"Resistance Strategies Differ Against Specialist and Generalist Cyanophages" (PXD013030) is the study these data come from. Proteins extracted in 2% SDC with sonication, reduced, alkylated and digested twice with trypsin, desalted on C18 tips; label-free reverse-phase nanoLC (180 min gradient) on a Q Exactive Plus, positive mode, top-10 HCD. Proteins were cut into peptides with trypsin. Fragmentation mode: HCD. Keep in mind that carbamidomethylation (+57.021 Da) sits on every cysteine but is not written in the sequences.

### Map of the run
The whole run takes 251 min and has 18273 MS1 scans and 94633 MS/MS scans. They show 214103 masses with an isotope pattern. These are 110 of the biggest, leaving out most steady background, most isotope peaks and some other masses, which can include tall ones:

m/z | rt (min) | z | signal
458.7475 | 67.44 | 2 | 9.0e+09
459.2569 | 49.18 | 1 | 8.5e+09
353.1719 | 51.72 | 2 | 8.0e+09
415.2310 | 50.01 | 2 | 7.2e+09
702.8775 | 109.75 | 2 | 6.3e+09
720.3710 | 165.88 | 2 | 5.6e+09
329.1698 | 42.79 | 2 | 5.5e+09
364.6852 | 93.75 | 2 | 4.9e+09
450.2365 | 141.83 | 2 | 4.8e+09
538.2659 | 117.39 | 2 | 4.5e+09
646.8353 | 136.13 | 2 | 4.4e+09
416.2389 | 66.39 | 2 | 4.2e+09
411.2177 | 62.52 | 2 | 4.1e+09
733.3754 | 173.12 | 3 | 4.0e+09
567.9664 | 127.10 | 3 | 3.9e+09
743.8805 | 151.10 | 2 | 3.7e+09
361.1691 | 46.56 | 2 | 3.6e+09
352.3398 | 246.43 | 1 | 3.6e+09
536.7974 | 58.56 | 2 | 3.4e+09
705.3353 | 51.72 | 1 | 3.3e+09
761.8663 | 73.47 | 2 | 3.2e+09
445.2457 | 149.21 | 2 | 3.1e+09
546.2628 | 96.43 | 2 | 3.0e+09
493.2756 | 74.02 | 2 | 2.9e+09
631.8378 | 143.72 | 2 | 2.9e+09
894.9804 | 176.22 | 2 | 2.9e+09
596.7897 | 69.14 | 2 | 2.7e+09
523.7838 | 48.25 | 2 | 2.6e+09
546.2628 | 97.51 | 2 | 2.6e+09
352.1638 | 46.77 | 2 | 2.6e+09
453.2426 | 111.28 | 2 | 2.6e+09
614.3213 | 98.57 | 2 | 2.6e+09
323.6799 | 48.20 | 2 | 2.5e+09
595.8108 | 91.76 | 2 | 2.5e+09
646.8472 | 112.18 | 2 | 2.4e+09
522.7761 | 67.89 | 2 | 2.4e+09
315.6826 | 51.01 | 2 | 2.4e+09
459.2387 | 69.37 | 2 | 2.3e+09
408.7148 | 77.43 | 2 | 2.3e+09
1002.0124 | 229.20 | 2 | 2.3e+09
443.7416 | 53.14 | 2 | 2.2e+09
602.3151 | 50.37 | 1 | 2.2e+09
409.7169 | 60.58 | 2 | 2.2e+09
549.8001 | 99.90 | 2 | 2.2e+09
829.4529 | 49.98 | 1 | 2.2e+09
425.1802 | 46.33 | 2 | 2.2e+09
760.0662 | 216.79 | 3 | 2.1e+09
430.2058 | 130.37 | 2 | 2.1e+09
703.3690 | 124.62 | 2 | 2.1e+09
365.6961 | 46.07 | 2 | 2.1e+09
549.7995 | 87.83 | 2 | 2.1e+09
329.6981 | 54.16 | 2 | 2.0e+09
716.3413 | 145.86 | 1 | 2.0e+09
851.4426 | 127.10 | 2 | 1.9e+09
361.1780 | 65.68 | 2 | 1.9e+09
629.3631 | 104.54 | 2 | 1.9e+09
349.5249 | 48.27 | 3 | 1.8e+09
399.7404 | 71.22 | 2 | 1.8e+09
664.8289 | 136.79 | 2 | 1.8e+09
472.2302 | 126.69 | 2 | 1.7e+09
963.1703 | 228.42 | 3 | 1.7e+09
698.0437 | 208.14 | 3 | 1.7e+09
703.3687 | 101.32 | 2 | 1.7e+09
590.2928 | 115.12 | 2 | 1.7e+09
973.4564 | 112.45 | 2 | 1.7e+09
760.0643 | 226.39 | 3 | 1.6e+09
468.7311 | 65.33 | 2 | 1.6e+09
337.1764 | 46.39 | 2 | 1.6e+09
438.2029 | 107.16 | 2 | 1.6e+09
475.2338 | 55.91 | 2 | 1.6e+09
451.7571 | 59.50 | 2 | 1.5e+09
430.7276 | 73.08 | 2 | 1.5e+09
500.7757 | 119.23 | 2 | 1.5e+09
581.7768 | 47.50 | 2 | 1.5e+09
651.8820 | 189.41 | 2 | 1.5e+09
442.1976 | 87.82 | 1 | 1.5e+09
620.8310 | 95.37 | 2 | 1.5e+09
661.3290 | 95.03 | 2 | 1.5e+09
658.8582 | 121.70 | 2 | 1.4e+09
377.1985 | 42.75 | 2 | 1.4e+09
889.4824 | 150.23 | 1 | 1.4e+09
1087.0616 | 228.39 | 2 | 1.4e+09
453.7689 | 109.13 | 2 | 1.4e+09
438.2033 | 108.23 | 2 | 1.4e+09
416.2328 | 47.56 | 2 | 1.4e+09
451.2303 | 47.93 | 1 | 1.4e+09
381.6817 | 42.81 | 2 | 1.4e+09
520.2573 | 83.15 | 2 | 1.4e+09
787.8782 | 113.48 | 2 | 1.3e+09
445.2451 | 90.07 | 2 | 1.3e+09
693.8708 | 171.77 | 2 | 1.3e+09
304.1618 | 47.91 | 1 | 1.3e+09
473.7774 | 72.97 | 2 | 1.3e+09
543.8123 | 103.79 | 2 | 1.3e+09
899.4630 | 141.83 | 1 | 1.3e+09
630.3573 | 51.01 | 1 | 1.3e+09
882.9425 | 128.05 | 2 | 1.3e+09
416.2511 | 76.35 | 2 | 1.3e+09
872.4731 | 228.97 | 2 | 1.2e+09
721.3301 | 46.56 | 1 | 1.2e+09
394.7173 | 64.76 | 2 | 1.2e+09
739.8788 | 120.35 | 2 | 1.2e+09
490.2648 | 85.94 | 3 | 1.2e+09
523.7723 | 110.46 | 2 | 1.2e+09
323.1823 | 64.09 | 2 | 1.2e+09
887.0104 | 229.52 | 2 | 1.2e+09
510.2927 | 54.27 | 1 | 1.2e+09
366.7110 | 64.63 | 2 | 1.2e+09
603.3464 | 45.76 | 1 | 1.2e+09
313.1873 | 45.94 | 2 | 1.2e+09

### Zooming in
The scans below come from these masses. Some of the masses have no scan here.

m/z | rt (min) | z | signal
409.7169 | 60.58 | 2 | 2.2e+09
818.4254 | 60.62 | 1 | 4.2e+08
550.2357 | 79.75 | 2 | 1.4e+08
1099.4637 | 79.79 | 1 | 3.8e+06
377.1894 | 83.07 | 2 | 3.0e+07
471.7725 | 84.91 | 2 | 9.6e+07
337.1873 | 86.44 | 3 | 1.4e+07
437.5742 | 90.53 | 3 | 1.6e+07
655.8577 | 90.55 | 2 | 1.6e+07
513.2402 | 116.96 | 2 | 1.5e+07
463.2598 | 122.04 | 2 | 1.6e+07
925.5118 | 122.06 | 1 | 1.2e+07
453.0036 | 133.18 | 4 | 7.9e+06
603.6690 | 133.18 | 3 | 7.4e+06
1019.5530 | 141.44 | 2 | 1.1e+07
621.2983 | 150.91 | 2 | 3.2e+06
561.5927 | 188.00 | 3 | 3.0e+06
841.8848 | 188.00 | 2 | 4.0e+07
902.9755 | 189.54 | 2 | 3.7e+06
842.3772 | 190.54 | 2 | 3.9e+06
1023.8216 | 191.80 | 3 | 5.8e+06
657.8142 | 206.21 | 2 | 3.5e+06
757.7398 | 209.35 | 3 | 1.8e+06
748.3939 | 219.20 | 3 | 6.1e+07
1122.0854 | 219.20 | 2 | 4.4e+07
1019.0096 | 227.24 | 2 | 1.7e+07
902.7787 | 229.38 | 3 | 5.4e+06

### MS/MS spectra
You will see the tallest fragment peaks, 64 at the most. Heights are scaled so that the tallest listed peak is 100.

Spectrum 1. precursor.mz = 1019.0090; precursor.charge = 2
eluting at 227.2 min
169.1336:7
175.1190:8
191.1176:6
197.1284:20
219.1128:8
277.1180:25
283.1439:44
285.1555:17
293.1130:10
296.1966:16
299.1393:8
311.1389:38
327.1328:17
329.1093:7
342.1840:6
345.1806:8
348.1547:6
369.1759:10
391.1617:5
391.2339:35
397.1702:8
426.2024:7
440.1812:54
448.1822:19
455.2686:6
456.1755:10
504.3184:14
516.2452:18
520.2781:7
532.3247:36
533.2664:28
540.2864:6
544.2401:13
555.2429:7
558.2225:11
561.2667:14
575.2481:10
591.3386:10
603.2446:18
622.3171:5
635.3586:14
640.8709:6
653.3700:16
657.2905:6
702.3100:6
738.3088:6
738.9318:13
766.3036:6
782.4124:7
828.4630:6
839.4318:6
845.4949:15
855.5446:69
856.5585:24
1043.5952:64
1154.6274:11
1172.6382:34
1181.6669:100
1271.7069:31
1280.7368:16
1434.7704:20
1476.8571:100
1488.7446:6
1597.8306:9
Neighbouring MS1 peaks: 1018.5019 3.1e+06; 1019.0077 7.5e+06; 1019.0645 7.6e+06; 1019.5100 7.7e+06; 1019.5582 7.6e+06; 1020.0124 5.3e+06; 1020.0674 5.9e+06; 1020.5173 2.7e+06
Hits:
1. YFEYYVEPTPIMLPFK, near certain, 99%
Fragment ions: 283.14 a2, 311.14 b2, 342.18 int. PIM, 391.23 y3, 426.20 int. YYV, 440.18 b3, 455.27 int. PIML, 456.18 int. EYY, 504.32 y4, 540.29 int. PTPIM, 555.24 int. EYYV, 575.25 a4, 603.24 b4, 635.36 y5, 653.37 int. PTPIML, 738.31 a5, 766.30 b5, 828.46 y7-NH3, 845.49 y7, 1043.60 y9, 1154.63 y10-H2O, 1172.64 y10, 1271.71 y11, 1434.77 y12, 1597.83 y13

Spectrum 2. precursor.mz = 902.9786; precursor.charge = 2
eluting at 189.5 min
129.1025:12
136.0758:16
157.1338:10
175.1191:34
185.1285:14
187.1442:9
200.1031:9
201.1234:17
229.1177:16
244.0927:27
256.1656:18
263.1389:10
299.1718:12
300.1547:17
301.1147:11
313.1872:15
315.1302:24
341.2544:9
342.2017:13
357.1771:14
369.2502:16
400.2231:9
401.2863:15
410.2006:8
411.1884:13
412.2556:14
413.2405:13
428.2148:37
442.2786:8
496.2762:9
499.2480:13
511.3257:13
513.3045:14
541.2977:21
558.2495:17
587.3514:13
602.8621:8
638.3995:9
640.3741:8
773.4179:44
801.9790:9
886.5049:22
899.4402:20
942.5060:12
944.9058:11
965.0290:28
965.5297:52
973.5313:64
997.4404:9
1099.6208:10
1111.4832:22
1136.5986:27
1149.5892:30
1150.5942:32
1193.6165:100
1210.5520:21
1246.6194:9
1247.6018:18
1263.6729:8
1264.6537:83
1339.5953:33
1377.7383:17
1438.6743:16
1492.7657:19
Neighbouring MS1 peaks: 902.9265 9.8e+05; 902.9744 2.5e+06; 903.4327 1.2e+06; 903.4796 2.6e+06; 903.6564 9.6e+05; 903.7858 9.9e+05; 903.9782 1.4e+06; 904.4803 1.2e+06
Hits:
1. IAQDLAGYSLGEADLLR, near certain, 99%
Fragment ions: 136.08 immonium Y, 157.13 a2, 175.12 y1, 185.13 b2, 200.10 int. AQ, 201.12 int. SL, 229.12 int. DL, 244.09 int. QD, 300.15 int. DLA, 313.19 b3, 315.13 int. AQD, 342.20 int. DLL, 357.18 int. QDL, 401.29 y3, 410.20 b4-H2O, 411.19 b4-NH3, 413.24 int. ADLL, 428.21 b4, 513.30 a5, 541.30 b5, 587.35 y5, 773.42 y7, 886.50 y8, 973.53 y9, 1136.60 y10, 1193.62 y11, 1264.65 y12, 1377.74 y13, 1492.77 y14

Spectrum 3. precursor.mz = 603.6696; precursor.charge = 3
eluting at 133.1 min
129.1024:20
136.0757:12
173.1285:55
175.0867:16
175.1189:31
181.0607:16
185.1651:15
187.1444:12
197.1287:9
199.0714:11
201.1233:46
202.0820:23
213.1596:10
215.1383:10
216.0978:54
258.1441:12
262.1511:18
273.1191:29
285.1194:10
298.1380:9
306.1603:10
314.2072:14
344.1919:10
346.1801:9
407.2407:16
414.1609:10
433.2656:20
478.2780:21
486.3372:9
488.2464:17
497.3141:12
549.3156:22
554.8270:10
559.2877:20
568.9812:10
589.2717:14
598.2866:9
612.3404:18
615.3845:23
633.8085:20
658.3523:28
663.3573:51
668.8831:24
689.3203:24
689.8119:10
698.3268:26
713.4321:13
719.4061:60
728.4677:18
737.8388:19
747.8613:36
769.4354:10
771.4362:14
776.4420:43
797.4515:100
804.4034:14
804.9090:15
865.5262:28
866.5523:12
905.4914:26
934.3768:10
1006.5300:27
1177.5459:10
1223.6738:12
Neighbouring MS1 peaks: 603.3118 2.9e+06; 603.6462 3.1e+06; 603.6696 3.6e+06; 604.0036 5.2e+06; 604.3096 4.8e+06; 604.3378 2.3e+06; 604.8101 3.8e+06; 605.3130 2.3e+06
Hits:
1. SQGVTIDDKHLEVIVR, near certain, 99%
Fragment ions: 175.12 y1, 199.07 b2-NH3, 216.10 b2, 258.14 int. GVT, 273.12 b3, 314.21 int. VTI, 433.27 y7^2, 486.34 y4, 497.31 y8^2, 554.83 y9^2, 612.34 y10^2, 615.38 y5, 668.88 y11^2, 719.41 y12^2, 728.47 y6, 797.45 y14^2, 865.53 y7, 1223.67 y10

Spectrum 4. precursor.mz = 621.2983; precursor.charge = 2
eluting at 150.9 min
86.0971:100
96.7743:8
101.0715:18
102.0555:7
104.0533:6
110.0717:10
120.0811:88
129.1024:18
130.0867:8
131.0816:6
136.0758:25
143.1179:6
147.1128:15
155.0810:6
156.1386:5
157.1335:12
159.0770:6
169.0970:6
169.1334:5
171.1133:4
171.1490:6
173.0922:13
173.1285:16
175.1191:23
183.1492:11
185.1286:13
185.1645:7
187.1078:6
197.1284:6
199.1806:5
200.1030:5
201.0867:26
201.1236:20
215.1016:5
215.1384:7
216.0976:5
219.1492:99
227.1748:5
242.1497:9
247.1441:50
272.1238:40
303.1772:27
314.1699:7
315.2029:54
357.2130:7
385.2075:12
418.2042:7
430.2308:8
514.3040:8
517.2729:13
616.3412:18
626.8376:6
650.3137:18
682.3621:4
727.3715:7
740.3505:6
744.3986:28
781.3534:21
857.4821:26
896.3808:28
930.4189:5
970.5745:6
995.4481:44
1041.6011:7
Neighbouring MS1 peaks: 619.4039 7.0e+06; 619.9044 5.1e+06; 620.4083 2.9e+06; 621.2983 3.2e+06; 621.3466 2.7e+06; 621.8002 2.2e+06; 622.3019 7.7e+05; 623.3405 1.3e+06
Hits:
1. FVVDMGFDPSK, near certain, 99%
Fragment ions: 104.05 immonium M, 120.08 immonium F, 129.10 y1-H2O, 130.09 y1-NH3, 147.11 y1, 219.15 a2, 247.14 b2, 314.17 y3-NH3, 650.31 y6, 781.35 y7, 896.38 y8, 995.45 y9

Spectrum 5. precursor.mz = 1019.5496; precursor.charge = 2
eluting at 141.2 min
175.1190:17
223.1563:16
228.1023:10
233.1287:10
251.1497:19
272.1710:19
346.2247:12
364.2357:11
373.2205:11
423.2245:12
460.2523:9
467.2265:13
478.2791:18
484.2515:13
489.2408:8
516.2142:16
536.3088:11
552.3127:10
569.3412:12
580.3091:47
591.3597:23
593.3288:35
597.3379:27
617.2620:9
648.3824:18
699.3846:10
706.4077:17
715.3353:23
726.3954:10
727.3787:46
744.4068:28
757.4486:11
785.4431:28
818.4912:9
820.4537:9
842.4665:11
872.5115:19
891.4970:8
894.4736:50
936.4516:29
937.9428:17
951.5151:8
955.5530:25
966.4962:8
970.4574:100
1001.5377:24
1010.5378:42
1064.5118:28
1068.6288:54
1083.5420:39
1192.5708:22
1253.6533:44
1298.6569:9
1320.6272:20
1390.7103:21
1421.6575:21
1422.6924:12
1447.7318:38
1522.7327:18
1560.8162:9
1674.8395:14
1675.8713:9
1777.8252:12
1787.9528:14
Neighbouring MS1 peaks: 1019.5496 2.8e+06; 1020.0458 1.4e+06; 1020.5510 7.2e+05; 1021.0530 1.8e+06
Hits: unassigned

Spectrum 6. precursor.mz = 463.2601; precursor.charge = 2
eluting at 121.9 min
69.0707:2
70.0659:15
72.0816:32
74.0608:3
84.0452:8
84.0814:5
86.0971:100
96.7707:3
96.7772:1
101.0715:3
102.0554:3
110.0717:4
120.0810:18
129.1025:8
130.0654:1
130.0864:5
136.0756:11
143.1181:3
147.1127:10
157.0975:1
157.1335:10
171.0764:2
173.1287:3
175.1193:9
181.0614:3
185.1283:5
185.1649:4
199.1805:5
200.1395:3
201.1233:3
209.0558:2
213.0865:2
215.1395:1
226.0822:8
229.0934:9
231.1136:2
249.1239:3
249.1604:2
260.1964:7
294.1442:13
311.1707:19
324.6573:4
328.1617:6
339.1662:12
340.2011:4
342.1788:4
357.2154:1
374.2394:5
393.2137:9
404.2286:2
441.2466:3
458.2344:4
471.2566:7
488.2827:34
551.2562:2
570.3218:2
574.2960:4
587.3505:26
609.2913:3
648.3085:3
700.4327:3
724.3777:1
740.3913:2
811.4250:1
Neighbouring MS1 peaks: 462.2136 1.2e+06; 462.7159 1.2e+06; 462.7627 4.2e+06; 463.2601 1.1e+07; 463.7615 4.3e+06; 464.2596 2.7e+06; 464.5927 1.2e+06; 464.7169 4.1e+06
Hits:
1. [-17.0265]-QNIVNNIK, near certain, 99%
Fragment ions: 72.08 immonium V, 84.05 a1, 84.08 immonium K-NH3, 86.10 immonium L/I, 101.07 immonium Q, 129.10 y1-H2O, 130.09 y1-NH3, 147.11 y1, 209.06 b2-NH3, 226.08 b2, 229.09 int. NN, 260.20 y2, 311.17 a3, 328.16 int. VNN, 339.17 b3, 342.18 int. NNI, 357.22 y3-NH3, 374.24 y3, 441.25 int. NIVN, 471.26 y4-NH3, 488.28 y4, 570.32 y5-NH3, 587.35 y5, 648.31 b6-H2O, 700.43 y6

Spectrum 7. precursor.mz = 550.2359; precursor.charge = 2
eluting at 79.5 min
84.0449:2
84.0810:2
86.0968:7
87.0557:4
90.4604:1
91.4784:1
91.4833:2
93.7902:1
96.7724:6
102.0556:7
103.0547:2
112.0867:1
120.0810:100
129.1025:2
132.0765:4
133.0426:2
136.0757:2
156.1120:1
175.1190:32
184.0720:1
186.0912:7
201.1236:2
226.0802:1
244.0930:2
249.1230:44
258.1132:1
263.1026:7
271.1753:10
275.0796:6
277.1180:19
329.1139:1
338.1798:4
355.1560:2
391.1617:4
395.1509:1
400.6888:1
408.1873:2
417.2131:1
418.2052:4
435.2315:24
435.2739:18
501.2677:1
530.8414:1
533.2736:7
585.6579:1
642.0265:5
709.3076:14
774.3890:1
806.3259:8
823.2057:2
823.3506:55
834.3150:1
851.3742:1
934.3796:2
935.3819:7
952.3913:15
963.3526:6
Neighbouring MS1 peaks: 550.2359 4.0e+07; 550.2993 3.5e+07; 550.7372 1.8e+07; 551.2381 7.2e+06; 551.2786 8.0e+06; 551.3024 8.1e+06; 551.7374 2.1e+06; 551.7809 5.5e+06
Hits:
1. FENCNPYR, near certain, 99%
Fragment ions: 84.04 immonium E-H2O, 87.06 immonium N, 102.06 immonium E, 112.09 immonium R-NH3, 120.08 immonium F, 133.04 immonium C(cam), 136.08 immonium Y, 175.12 y1, 226.08 int. EN-H2O, 244.09 int. EN, 249.12 a2, 275.08 int. NC, 277.12 b2, 338.18 y2, 355.16 y5^2, 391.16 b3, 418.21 y3-NH3, 435.23 y3, 709.31 y5, 806.33 y6-NH3, 823.35 y6, 934.38 y7-H2O, 952.39 y7

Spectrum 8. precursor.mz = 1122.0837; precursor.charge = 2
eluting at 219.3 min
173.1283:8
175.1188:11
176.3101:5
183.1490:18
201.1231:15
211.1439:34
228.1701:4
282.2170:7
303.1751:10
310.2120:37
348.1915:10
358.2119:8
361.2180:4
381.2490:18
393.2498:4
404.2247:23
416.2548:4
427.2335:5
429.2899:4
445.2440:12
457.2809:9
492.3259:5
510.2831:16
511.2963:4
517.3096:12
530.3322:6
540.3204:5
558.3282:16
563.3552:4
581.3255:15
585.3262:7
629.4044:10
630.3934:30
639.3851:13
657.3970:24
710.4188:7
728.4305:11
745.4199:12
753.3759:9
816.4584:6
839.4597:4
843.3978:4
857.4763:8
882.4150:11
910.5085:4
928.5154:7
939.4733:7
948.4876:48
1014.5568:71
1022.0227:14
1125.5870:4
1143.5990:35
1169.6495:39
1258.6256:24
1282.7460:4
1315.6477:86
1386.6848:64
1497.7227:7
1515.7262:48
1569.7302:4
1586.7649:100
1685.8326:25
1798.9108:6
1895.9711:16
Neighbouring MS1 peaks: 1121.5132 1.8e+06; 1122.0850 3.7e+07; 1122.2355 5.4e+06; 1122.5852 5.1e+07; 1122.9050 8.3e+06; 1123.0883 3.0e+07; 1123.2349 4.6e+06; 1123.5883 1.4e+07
Hits:
1. ALFPIVDAASDEPTADLLTQR, near certain, 99%
Fragment ions: 175.12 y1, 303.18 y2, 310.21 int. PIV, 358.21 int. LFP, 404.22 y3, 457.28 int. FPIV, 517.31 y4, 630.39 y5, 745.42 y6, 816.46 y7, 1014.56 y9, 1125.59 y10-H2O, 1143.60 y10, 1258.63 y11

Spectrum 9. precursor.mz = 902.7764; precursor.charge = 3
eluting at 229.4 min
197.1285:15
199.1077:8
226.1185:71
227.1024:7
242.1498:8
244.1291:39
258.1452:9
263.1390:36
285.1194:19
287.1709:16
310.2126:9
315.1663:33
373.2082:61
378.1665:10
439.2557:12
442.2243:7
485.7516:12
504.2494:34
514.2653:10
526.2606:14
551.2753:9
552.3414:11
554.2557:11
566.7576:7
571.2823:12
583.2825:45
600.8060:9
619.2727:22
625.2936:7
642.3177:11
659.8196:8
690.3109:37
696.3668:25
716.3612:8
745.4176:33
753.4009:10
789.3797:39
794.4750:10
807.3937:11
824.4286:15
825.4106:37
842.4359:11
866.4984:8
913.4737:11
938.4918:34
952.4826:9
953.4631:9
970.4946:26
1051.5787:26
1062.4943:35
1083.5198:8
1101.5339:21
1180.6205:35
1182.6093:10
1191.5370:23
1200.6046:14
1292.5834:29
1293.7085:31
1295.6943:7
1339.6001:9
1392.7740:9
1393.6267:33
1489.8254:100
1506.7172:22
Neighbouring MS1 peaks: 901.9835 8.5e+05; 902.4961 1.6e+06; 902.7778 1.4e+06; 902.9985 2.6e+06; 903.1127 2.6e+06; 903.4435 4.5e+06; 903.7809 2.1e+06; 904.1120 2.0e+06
Hits:
1. SGLQNAASIAGMVLTTECIVADMPEK, near certain, 99%
Fragment ions: 199.11 int. PE-CO, 227.10 int. PE, 242.15 int. LQ, 258.15 b3, 373.21 y3, 504.25 y4, 554.26 b6-NH3, 571.28 b6, 619.27 y5, 625.29 b7-NH3, 642.32 b7, 690.31 y6, 789.38 y7, 824.43 b9-H2O, 825.41 b9-NH3, 842.44 b9, 913.47 b10, 952.48 b11-H2O, 953.46 b11-NH3, 970.49 b11, 1062.49 y9, 1083.52 b12-H2O, 1101.53 b12, 1191.54 y10, 1200.60 b13, 1292.58 y11, 1393.63 y12, 1506.72 y13

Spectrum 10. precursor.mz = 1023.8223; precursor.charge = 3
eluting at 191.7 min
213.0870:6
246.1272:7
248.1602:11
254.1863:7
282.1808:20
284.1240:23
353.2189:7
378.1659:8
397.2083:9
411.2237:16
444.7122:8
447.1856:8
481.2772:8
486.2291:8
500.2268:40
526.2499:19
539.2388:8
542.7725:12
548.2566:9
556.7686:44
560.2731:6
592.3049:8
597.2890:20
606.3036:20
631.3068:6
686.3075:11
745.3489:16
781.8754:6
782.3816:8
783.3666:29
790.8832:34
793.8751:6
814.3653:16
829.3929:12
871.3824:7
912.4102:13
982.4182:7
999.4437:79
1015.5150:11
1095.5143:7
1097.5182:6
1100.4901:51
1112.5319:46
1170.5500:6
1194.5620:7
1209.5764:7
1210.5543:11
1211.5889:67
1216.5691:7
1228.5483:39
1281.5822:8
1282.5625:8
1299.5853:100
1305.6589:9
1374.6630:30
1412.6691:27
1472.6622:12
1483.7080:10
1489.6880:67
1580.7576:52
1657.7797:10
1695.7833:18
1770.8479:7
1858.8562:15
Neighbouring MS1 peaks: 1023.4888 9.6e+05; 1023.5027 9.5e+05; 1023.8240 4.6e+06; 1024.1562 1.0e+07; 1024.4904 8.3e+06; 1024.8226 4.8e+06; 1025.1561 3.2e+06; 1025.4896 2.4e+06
Hits: unknown

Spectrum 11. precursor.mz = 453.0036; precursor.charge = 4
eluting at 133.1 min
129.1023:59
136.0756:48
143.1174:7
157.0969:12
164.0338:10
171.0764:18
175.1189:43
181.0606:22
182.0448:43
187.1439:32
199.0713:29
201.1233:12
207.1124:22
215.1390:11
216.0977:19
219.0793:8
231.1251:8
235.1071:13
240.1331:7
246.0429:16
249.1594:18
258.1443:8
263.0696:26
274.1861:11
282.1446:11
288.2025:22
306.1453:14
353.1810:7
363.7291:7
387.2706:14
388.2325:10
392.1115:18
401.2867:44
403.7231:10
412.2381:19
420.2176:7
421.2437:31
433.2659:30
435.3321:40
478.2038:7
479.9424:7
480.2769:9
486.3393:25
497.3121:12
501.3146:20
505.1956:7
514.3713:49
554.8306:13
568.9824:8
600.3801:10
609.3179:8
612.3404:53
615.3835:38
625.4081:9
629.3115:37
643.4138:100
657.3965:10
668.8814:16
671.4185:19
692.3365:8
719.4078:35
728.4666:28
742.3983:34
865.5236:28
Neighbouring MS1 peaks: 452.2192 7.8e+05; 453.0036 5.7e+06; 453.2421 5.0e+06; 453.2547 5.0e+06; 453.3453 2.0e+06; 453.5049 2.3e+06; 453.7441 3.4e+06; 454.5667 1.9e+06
The same neutral mass as scan 3, at another charge and at about the same time. The peaks in common include that scan's y6, y7, y7^2, y8^2, y9^2, y10^2, y11^2 and y12^2.
Hits:
1. SQGVTIDDKHLEVIVR, near certain, 99%
Fragment ions: 175.12 y1, 199.07 b2-NH3, 216.10 b2, 240.13 int. GVT-H2O, 258.14 int. GVT, 274.19 y2, 387.27 y3, 433.27 y7^2, 479.94 y12^3, 480.28 y12^3+i, 486.34 y4, 497.31 y8^2, 554.83 y9^2, 612.34 y10^2, 615.38 y5, 668.88 y11^2, 719.41 y12^2, 728.47 y6, 865.52 y7

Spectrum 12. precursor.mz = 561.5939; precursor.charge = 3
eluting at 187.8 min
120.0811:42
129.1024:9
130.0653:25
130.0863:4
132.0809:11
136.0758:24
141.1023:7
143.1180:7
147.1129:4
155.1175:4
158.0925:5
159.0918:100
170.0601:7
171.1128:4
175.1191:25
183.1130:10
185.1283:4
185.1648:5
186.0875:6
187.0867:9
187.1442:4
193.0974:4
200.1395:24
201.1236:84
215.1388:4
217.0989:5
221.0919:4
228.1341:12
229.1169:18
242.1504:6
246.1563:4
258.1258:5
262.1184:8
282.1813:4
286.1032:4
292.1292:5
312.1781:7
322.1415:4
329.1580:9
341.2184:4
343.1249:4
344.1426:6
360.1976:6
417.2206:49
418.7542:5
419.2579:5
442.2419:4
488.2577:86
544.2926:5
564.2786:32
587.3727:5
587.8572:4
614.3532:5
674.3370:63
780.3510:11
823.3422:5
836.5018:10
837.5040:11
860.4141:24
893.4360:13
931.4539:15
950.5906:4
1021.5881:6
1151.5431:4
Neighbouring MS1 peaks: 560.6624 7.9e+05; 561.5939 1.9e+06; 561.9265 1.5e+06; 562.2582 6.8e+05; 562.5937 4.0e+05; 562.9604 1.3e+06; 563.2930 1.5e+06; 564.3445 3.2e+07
Hits:
1. DLDSTGYAWWAGNAR, near certain, 99%
Fragment ions: 136.08 immonium Y, 158.09 y1-NH3, 159.09 immonium W, 175.12 y1, 186.09 int. NA, 193.10 int. GY-CO, 201.12 a2, 221.09 int. GY, 229.12 b2, 246.16 y2, 258.13 int. AW, 292.13 int. GYA, 322.14 int. TGY, 329.16 y6-NH3^2, 344.14 b3, 360.20 y3, 417.22 y4, 488.26 y5, 674.34 y6, 823.34 b8, 860.41 y7, 931.45 y8, 1151.54 y10

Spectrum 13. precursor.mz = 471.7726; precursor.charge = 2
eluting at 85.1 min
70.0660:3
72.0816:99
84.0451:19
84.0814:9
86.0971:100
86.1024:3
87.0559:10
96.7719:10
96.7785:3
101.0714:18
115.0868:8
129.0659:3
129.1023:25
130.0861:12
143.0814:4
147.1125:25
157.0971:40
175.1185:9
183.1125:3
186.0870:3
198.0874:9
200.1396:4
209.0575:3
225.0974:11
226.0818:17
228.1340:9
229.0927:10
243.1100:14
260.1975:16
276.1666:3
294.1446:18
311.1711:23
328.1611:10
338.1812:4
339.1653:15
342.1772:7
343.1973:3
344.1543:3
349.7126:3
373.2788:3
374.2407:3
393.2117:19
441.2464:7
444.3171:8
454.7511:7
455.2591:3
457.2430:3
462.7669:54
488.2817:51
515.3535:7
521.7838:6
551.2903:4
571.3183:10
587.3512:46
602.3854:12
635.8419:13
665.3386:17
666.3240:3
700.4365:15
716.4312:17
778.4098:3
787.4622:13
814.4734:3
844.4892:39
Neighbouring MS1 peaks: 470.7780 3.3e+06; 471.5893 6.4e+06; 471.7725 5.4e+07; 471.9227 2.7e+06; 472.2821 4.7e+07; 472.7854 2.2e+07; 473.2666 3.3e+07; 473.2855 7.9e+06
Relative to scan 6, this peptide measures about 17.02 Da heavier. The peaks in common include scan 6's y1, y2, y3, y4, y5 and y6. Moved by the same mass: that scan's b2 to 243.11.
Hits:
1. QNIVNNIK, near certain, 99%
Fragment ions: 72.08 immonium V, 84.05 immonium Q-NH3, 84.08 immonium K-NH3, 86.10 immonium L/I, 87.06 immonium N, 101.07 a1, 129.10 y1-H2O, 130.09 y1-NH3, 147.11 y1, 200.14 int. NI-CO, 225.10 b2-H2O, 226.08 b2-NH3, 228.13 int. NI, 229.09 int. NN, 243.11 b2, 260.20 y2, 328.16 int. VNN, 338.18 b3-H2O, 339.17 b3-NH3, 342.18 int. NNI, 374.24 y3, 441.25 int. NIVN, 455.26 b4, 462.77 parent-H2O^2, 488.28 y4, 551.29 b5-H2O, 587.35 y5, 665.34 b6-H2O, 666.32 b6-NH3, 700.44 y6, 778.41 b7-H2O, 814.47 y7

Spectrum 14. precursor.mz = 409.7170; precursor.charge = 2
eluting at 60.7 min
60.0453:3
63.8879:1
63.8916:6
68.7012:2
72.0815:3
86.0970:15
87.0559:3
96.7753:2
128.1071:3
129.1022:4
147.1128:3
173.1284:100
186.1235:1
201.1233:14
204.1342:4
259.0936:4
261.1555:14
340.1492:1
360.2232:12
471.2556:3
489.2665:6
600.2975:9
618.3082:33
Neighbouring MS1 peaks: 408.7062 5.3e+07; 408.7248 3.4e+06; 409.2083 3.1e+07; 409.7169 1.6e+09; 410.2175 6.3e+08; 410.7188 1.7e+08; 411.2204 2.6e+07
Hits:
1. SIEEVGGK, near certain, 99%
Fragment ions: 60.05 a1, 72.08 immonium V, 86.10 immonium L/I, 129.10 y1-H2O, 147.11 y1, 173.13 a2, 186.12 y2-H2O, 201.12 b2, 204.13 y2, 259.09 int. EE, 261.16 y3, 360.22 y4, 471.26 y5-H2O, 489.27 y5, 600.30 y6-H2O, 618.31 y6

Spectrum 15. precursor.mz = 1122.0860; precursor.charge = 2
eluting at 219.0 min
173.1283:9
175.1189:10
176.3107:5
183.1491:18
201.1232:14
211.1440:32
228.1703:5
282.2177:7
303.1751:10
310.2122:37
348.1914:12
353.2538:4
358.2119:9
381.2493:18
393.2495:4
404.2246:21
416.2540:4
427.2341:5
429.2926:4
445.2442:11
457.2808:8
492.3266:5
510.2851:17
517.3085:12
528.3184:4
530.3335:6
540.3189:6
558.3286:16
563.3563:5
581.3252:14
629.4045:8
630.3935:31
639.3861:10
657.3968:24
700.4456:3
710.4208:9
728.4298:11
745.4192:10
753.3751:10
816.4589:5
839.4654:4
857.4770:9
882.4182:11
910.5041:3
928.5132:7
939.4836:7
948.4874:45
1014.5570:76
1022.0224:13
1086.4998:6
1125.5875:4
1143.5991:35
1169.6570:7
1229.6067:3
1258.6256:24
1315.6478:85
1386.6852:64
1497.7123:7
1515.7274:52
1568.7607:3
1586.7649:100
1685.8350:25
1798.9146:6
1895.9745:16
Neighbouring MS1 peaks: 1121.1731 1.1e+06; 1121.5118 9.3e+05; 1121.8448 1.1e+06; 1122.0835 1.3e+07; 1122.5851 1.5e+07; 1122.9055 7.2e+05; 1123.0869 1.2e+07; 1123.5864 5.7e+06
The same precursor as scan 8 and at about the same time. The peaks in common include scan 8's y3, y4, y5, y6, y7, y9, y10 and y11.
Hits:
1. ALFPIVDAASDEPTADLLTQR, near certain, 98%
Fragment ions: 175.12 y1, 303.18 y2, 310.21 int. PIV, 358.21 int. LFP, 404.22 y3, 457.28 int. FPIV, 517.31 y4, 630.39 y5, 745.42 y6, 816.46 y7, 1014.56 y9, 1125.59 y10-H2O, 1143.60 y10, 1229.61 b12, 1258.63 y11

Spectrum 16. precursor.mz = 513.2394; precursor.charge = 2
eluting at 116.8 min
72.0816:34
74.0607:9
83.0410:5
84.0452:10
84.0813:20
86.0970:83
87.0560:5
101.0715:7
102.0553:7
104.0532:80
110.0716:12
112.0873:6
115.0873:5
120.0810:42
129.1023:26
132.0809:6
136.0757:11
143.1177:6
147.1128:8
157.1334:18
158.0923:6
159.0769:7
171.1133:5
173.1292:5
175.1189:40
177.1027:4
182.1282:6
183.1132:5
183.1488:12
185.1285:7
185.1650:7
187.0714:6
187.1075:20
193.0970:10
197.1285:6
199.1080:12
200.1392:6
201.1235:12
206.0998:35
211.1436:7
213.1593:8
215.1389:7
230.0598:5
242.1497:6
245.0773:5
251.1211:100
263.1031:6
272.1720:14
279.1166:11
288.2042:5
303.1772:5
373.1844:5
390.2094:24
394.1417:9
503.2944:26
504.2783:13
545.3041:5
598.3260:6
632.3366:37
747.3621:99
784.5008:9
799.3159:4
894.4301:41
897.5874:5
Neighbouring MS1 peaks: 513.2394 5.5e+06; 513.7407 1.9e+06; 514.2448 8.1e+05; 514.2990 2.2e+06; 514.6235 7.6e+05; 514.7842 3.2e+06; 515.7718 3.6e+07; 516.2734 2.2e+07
Hits:
1. MFDELSQR, near certain, 99%
Fragment ions: 84.05 immonium E-H2O, 86.10 immonium L/I, 101.07 immonium Q, 102.06 immonium E, 104.05 immonium M, 112.09 immonium R-NH3, 120.08 immonium F, 158.09 y1-NH3, 173.13 int. LS-CO, 175.12 y1, 183.11 int. LS-H2O, 201.12 int. LS, 245.08 int. DE, 251.12 a2, 263.10 int. FD, 279.12 b2, 303.18 y2, 373.18 y3-NH3, 390.21 y3, 394.14 b3, 503.29 y4, 632.34 y5, 747.36 y6, 894.43 y7

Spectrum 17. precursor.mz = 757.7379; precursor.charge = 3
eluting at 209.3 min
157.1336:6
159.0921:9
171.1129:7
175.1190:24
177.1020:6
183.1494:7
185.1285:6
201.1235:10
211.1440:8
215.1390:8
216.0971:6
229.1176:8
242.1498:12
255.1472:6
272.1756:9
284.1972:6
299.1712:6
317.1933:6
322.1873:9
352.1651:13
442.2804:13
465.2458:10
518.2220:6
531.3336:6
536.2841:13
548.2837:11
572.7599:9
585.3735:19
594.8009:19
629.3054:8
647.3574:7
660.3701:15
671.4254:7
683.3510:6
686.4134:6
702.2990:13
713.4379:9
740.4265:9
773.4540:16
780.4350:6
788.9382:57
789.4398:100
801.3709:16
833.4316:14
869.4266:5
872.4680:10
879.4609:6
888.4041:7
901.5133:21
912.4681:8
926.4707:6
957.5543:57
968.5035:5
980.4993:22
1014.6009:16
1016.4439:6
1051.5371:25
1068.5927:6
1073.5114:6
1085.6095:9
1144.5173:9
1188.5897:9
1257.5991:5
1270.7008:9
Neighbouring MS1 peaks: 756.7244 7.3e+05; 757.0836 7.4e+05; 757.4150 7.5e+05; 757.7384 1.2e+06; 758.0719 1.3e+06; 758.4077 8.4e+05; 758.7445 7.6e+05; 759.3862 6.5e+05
Hits:
1. RDSEVDVSQQLLQLETLAAR, near certain, 99%
Fragment ions: 175.12 y1, 317.19 y3, 531.33 y5, 572.76 b10^2, 629.31 b11^2, 660.37 y6, 702.30 b6, 773.45 y7, 801.37 b7, 888.40 b8, 901.51 y8, 912.47 b16-H2O^2, 1014.60 y9, 1144.52 b10, 1257.60 b11

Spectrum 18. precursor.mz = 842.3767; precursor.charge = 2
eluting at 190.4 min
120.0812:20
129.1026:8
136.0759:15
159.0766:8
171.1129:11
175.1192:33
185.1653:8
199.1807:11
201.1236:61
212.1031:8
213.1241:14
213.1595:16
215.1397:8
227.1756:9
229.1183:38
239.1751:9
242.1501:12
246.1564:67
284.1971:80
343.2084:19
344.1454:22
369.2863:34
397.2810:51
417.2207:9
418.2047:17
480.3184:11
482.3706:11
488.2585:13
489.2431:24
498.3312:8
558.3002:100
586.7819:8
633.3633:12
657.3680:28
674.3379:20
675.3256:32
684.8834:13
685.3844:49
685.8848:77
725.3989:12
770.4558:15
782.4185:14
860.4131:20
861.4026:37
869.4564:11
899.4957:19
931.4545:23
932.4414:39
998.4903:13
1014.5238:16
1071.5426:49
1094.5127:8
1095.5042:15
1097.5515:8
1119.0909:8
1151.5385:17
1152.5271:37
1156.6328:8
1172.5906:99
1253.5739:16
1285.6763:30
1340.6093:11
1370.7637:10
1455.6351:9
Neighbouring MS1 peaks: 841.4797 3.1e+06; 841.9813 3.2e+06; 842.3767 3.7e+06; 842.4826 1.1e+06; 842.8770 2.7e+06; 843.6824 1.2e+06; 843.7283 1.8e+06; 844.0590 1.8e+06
Relative to scan 12, the neutral mass is about 0.98 Da heavier. Recurring here: that scan's b2, b3, y1 and y2. Shifted by that mass: that scan's y4 to 418.20, y5 to 489.24, y6 to 675.33, y7 to 861.40, y8 to 932.44.
Hits:
1. DLDSTGYAWWAGN[+0.9840]AR, near certain, 98%
Fragment ions: 136.08 immonium Y, 175.12 y1, 201.12 a2, 229.12 b2, 246.16 y2, 344.15 b3, 418.20 y4, 489.24 y5, 675.33 y6, 861.40 y7, 932.44 y8, 1095.50 y9, 1152.53 y10, 1253.57 y11, 1340.61 y12, 1455.64 y13

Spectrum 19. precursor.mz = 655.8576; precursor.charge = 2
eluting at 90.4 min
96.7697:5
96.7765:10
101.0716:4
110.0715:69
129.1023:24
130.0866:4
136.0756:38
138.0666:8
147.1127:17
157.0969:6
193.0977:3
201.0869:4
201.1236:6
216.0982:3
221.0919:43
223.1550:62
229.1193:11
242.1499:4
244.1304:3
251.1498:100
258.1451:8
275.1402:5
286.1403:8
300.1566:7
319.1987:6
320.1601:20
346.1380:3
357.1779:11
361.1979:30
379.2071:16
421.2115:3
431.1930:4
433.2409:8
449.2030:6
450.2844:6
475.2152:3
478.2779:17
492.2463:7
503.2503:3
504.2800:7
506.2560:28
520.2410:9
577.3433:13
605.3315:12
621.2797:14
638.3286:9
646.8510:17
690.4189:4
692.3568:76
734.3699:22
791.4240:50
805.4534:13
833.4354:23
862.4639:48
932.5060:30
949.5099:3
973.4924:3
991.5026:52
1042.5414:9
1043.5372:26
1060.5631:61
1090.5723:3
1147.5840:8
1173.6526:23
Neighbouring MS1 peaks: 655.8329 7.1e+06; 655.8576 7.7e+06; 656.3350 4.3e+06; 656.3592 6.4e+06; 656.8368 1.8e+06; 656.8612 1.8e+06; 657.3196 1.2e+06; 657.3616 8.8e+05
Hits:
1. HLQVVQ[+0.9840]DGSAKK, near certain, 99%
Fragment ions: 101.07 immonium Q, 110.07 immonium H, 129.10 y1-H2O, 130.09 y1-NH3, 147.11 y1, 201.12 int. VQ[+0.9840]-CO, 216.10 int. GSA, 223.16 a2, 229.12 int. VQ[+0.9840], 242.15 int. LQ, 251.15 b2, 361.20 b3-H2O, 379.21 b3, 450.28 a4, 478.28 b4, 577.34 b5, 605.33 y6, 646.85 parent-H2O^2, 734.37 y7, 833.44 y8, 932.51 y9, 1042.54 y10-H2O, 1043.54 y10-NH3, 1060.56 y10, 1147.58 b11-NH3, 1173.65 y11

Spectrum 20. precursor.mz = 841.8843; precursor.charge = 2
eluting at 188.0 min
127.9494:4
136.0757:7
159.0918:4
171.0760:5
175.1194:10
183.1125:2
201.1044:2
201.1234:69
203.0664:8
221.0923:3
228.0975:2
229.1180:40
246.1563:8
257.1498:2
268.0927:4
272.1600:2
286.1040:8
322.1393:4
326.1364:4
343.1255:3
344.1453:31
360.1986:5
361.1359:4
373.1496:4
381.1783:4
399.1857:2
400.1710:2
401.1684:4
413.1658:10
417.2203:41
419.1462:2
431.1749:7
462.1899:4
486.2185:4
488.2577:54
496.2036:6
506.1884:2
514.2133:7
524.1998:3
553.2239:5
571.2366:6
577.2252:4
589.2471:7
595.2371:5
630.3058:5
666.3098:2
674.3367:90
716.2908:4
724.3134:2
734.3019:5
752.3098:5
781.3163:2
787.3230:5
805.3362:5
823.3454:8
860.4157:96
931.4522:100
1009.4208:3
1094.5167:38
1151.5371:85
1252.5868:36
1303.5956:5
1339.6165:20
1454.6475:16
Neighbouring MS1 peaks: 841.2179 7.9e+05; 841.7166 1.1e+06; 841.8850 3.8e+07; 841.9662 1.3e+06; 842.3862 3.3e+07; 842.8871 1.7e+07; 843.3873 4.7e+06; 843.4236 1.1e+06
The same neutral mass as scan 12, in a different charge state and at about the same time. The peaks in common include that scan's y2, y3, y4, y5, y6, y7, y8 and y10.
Hits:
1. DLDSTGYAWWAGNAR, near certain, 99%
Fragment ions: 136.08 immonium Y, 159.09 immonium W, 175.12 y1, 201.12 a2, 203.07 int. DS, 221.09 int. GY, 229.12 b2, 246.16 y2, 322.14 int. TGY, 326.14 b3-H2O, 344.15 b3, 360.20 y3, 361.14 int. DSTG, 413.17 b4-H2O, 417.22 y4, 431.17 b4, 488.26 y5, 514.21 b5-H2O, 571.24 b6-H2O, 589.25 b6, 674.34 y6, 724.31 a7, 734.30 b7-H2O, 752.31 b7, 805.34 b8-H2O, 823.35 b8, 860.42 y7, 931.45 y8, 1009.42 b9, 1094.52 y9, 1151.54 y10, 1252.59 y11, 1339.62 y12, 1454.65 y13

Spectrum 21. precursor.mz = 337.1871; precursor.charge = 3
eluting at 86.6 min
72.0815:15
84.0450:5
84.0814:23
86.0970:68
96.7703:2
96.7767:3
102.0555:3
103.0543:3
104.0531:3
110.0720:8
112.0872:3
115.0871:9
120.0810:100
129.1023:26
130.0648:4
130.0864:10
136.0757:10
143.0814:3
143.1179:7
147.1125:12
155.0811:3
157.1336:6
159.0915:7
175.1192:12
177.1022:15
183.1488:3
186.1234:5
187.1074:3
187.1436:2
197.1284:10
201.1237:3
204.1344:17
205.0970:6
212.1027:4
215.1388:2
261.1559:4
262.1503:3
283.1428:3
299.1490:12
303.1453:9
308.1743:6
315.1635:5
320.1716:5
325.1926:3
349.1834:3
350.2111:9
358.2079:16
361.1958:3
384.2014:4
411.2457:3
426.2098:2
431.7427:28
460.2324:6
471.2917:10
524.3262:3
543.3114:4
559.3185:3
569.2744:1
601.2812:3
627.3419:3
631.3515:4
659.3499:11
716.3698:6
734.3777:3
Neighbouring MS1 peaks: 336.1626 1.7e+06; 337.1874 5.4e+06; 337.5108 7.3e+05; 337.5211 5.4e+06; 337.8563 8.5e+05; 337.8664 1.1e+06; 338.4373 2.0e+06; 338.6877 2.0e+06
Hits:
1. TVTQLFDGK picked at isotope +1, long shot, 15%
2. SPDSVLHVR, long shot, 10%
Fragment ions (top candidate): 72.08 immonium V, 84.05 immonium Q-NH3, 84.08 immonium K-NH3, 86.10 immonium L/I, 120.08 immonium F, 129.10 y1-H2O, 130.09 y1-NH3, 147.11 y1, 186.12 y2-H2O, 187.11 y2-NH3, 201.12 b2, 204.13 y2, 543.31 b5

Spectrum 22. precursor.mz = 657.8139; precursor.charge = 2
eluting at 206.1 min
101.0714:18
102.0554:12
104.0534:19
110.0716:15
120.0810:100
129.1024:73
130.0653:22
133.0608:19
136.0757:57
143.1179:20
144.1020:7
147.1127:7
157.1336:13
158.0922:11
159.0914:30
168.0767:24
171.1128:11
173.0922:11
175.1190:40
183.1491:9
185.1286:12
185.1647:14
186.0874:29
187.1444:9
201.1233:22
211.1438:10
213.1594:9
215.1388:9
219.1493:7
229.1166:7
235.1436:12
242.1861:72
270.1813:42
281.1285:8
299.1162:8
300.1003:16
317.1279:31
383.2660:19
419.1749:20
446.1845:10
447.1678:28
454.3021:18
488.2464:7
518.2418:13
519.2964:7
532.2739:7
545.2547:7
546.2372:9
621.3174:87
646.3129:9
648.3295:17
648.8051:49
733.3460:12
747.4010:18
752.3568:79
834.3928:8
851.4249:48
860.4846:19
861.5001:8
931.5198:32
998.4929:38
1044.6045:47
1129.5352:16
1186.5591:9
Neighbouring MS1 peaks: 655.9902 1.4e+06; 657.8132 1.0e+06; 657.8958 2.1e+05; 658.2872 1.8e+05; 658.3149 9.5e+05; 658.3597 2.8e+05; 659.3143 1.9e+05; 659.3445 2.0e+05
Hits:
1. QGMFVMPFMAR, near certain, 99%
Fragment ions: 101.07 a1, 104.05 immonium M, 120.08 immonium F, 158.09 a2, 168.08 b2-H2O, 175.12 y1, 186.09 b2, 299.12 b3-H2O, 300.10 b3-NH3, 317.13 b3, 446.18 b4-H2O, 447.17 b4-NH3, 545.25 b5-H2O, 546.24 b5-NH3, 621.32 y5, 648.81 parent-H2O^2, 752.36 y6, 834.39 y7-NH3, 851.42 y7, 998.49 y8, 1129.54 y9, 1186.56 y10

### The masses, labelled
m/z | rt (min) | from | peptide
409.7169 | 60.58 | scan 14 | SIEEVGGK
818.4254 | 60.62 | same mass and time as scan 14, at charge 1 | SIEEVGGK
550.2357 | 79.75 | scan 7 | FENCNPYR
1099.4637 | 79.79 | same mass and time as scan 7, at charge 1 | FENCNPYR
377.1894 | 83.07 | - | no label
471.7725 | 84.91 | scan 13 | QNIVNNIK
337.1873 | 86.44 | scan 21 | TVTQLFDGK picked at isotope +1 (only a guess)
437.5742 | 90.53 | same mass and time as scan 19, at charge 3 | HLQVVQ[+0.9840]DGSAKK
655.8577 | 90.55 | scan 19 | HLQVVQ[+0.9840]DGSAKK
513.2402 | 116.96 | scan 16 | MFDELSQR
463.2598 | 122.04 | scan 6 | [-17.0265]-QNIVNNIK
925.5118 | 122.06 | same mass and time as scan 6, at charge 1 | [-17.0265]-QNIVNNIK
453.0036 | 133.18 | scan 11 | SQGVTIDDKHLEVIVR
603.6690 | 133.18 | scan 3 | SQGVTIDDKHLEVIVR
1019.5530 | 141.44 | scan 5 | no label
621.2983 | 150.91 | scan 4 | FVVDMGFDPSK
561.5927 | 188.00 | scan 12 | DLDSTGYAWWAGNAR
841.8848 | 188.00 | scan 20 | DLDSTGYAWWAGNAR
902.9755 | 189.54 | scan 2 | IAQDLAGYSLGEADLLR
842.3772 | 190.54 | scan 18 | DLDSTGYAWWAGN[+0.9840]AR
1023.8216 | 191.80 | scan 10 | no label
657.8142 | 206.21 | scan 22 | QGMFVMPFMAR
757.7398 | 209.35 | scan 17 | RDSEVDVSQQLLQLETLAAR
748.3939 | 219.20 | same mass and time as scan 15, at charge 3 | ALFPIVDAASDEPTADLLTQR
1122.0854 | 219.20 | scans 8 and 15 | ALFPIVDAASDEPTADLLTQR
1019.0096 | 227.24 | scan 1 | YFEYYVEPTPIMLPFK
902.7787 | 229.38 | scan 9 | SGLQNAASIAGMVLTTECIVADMPEK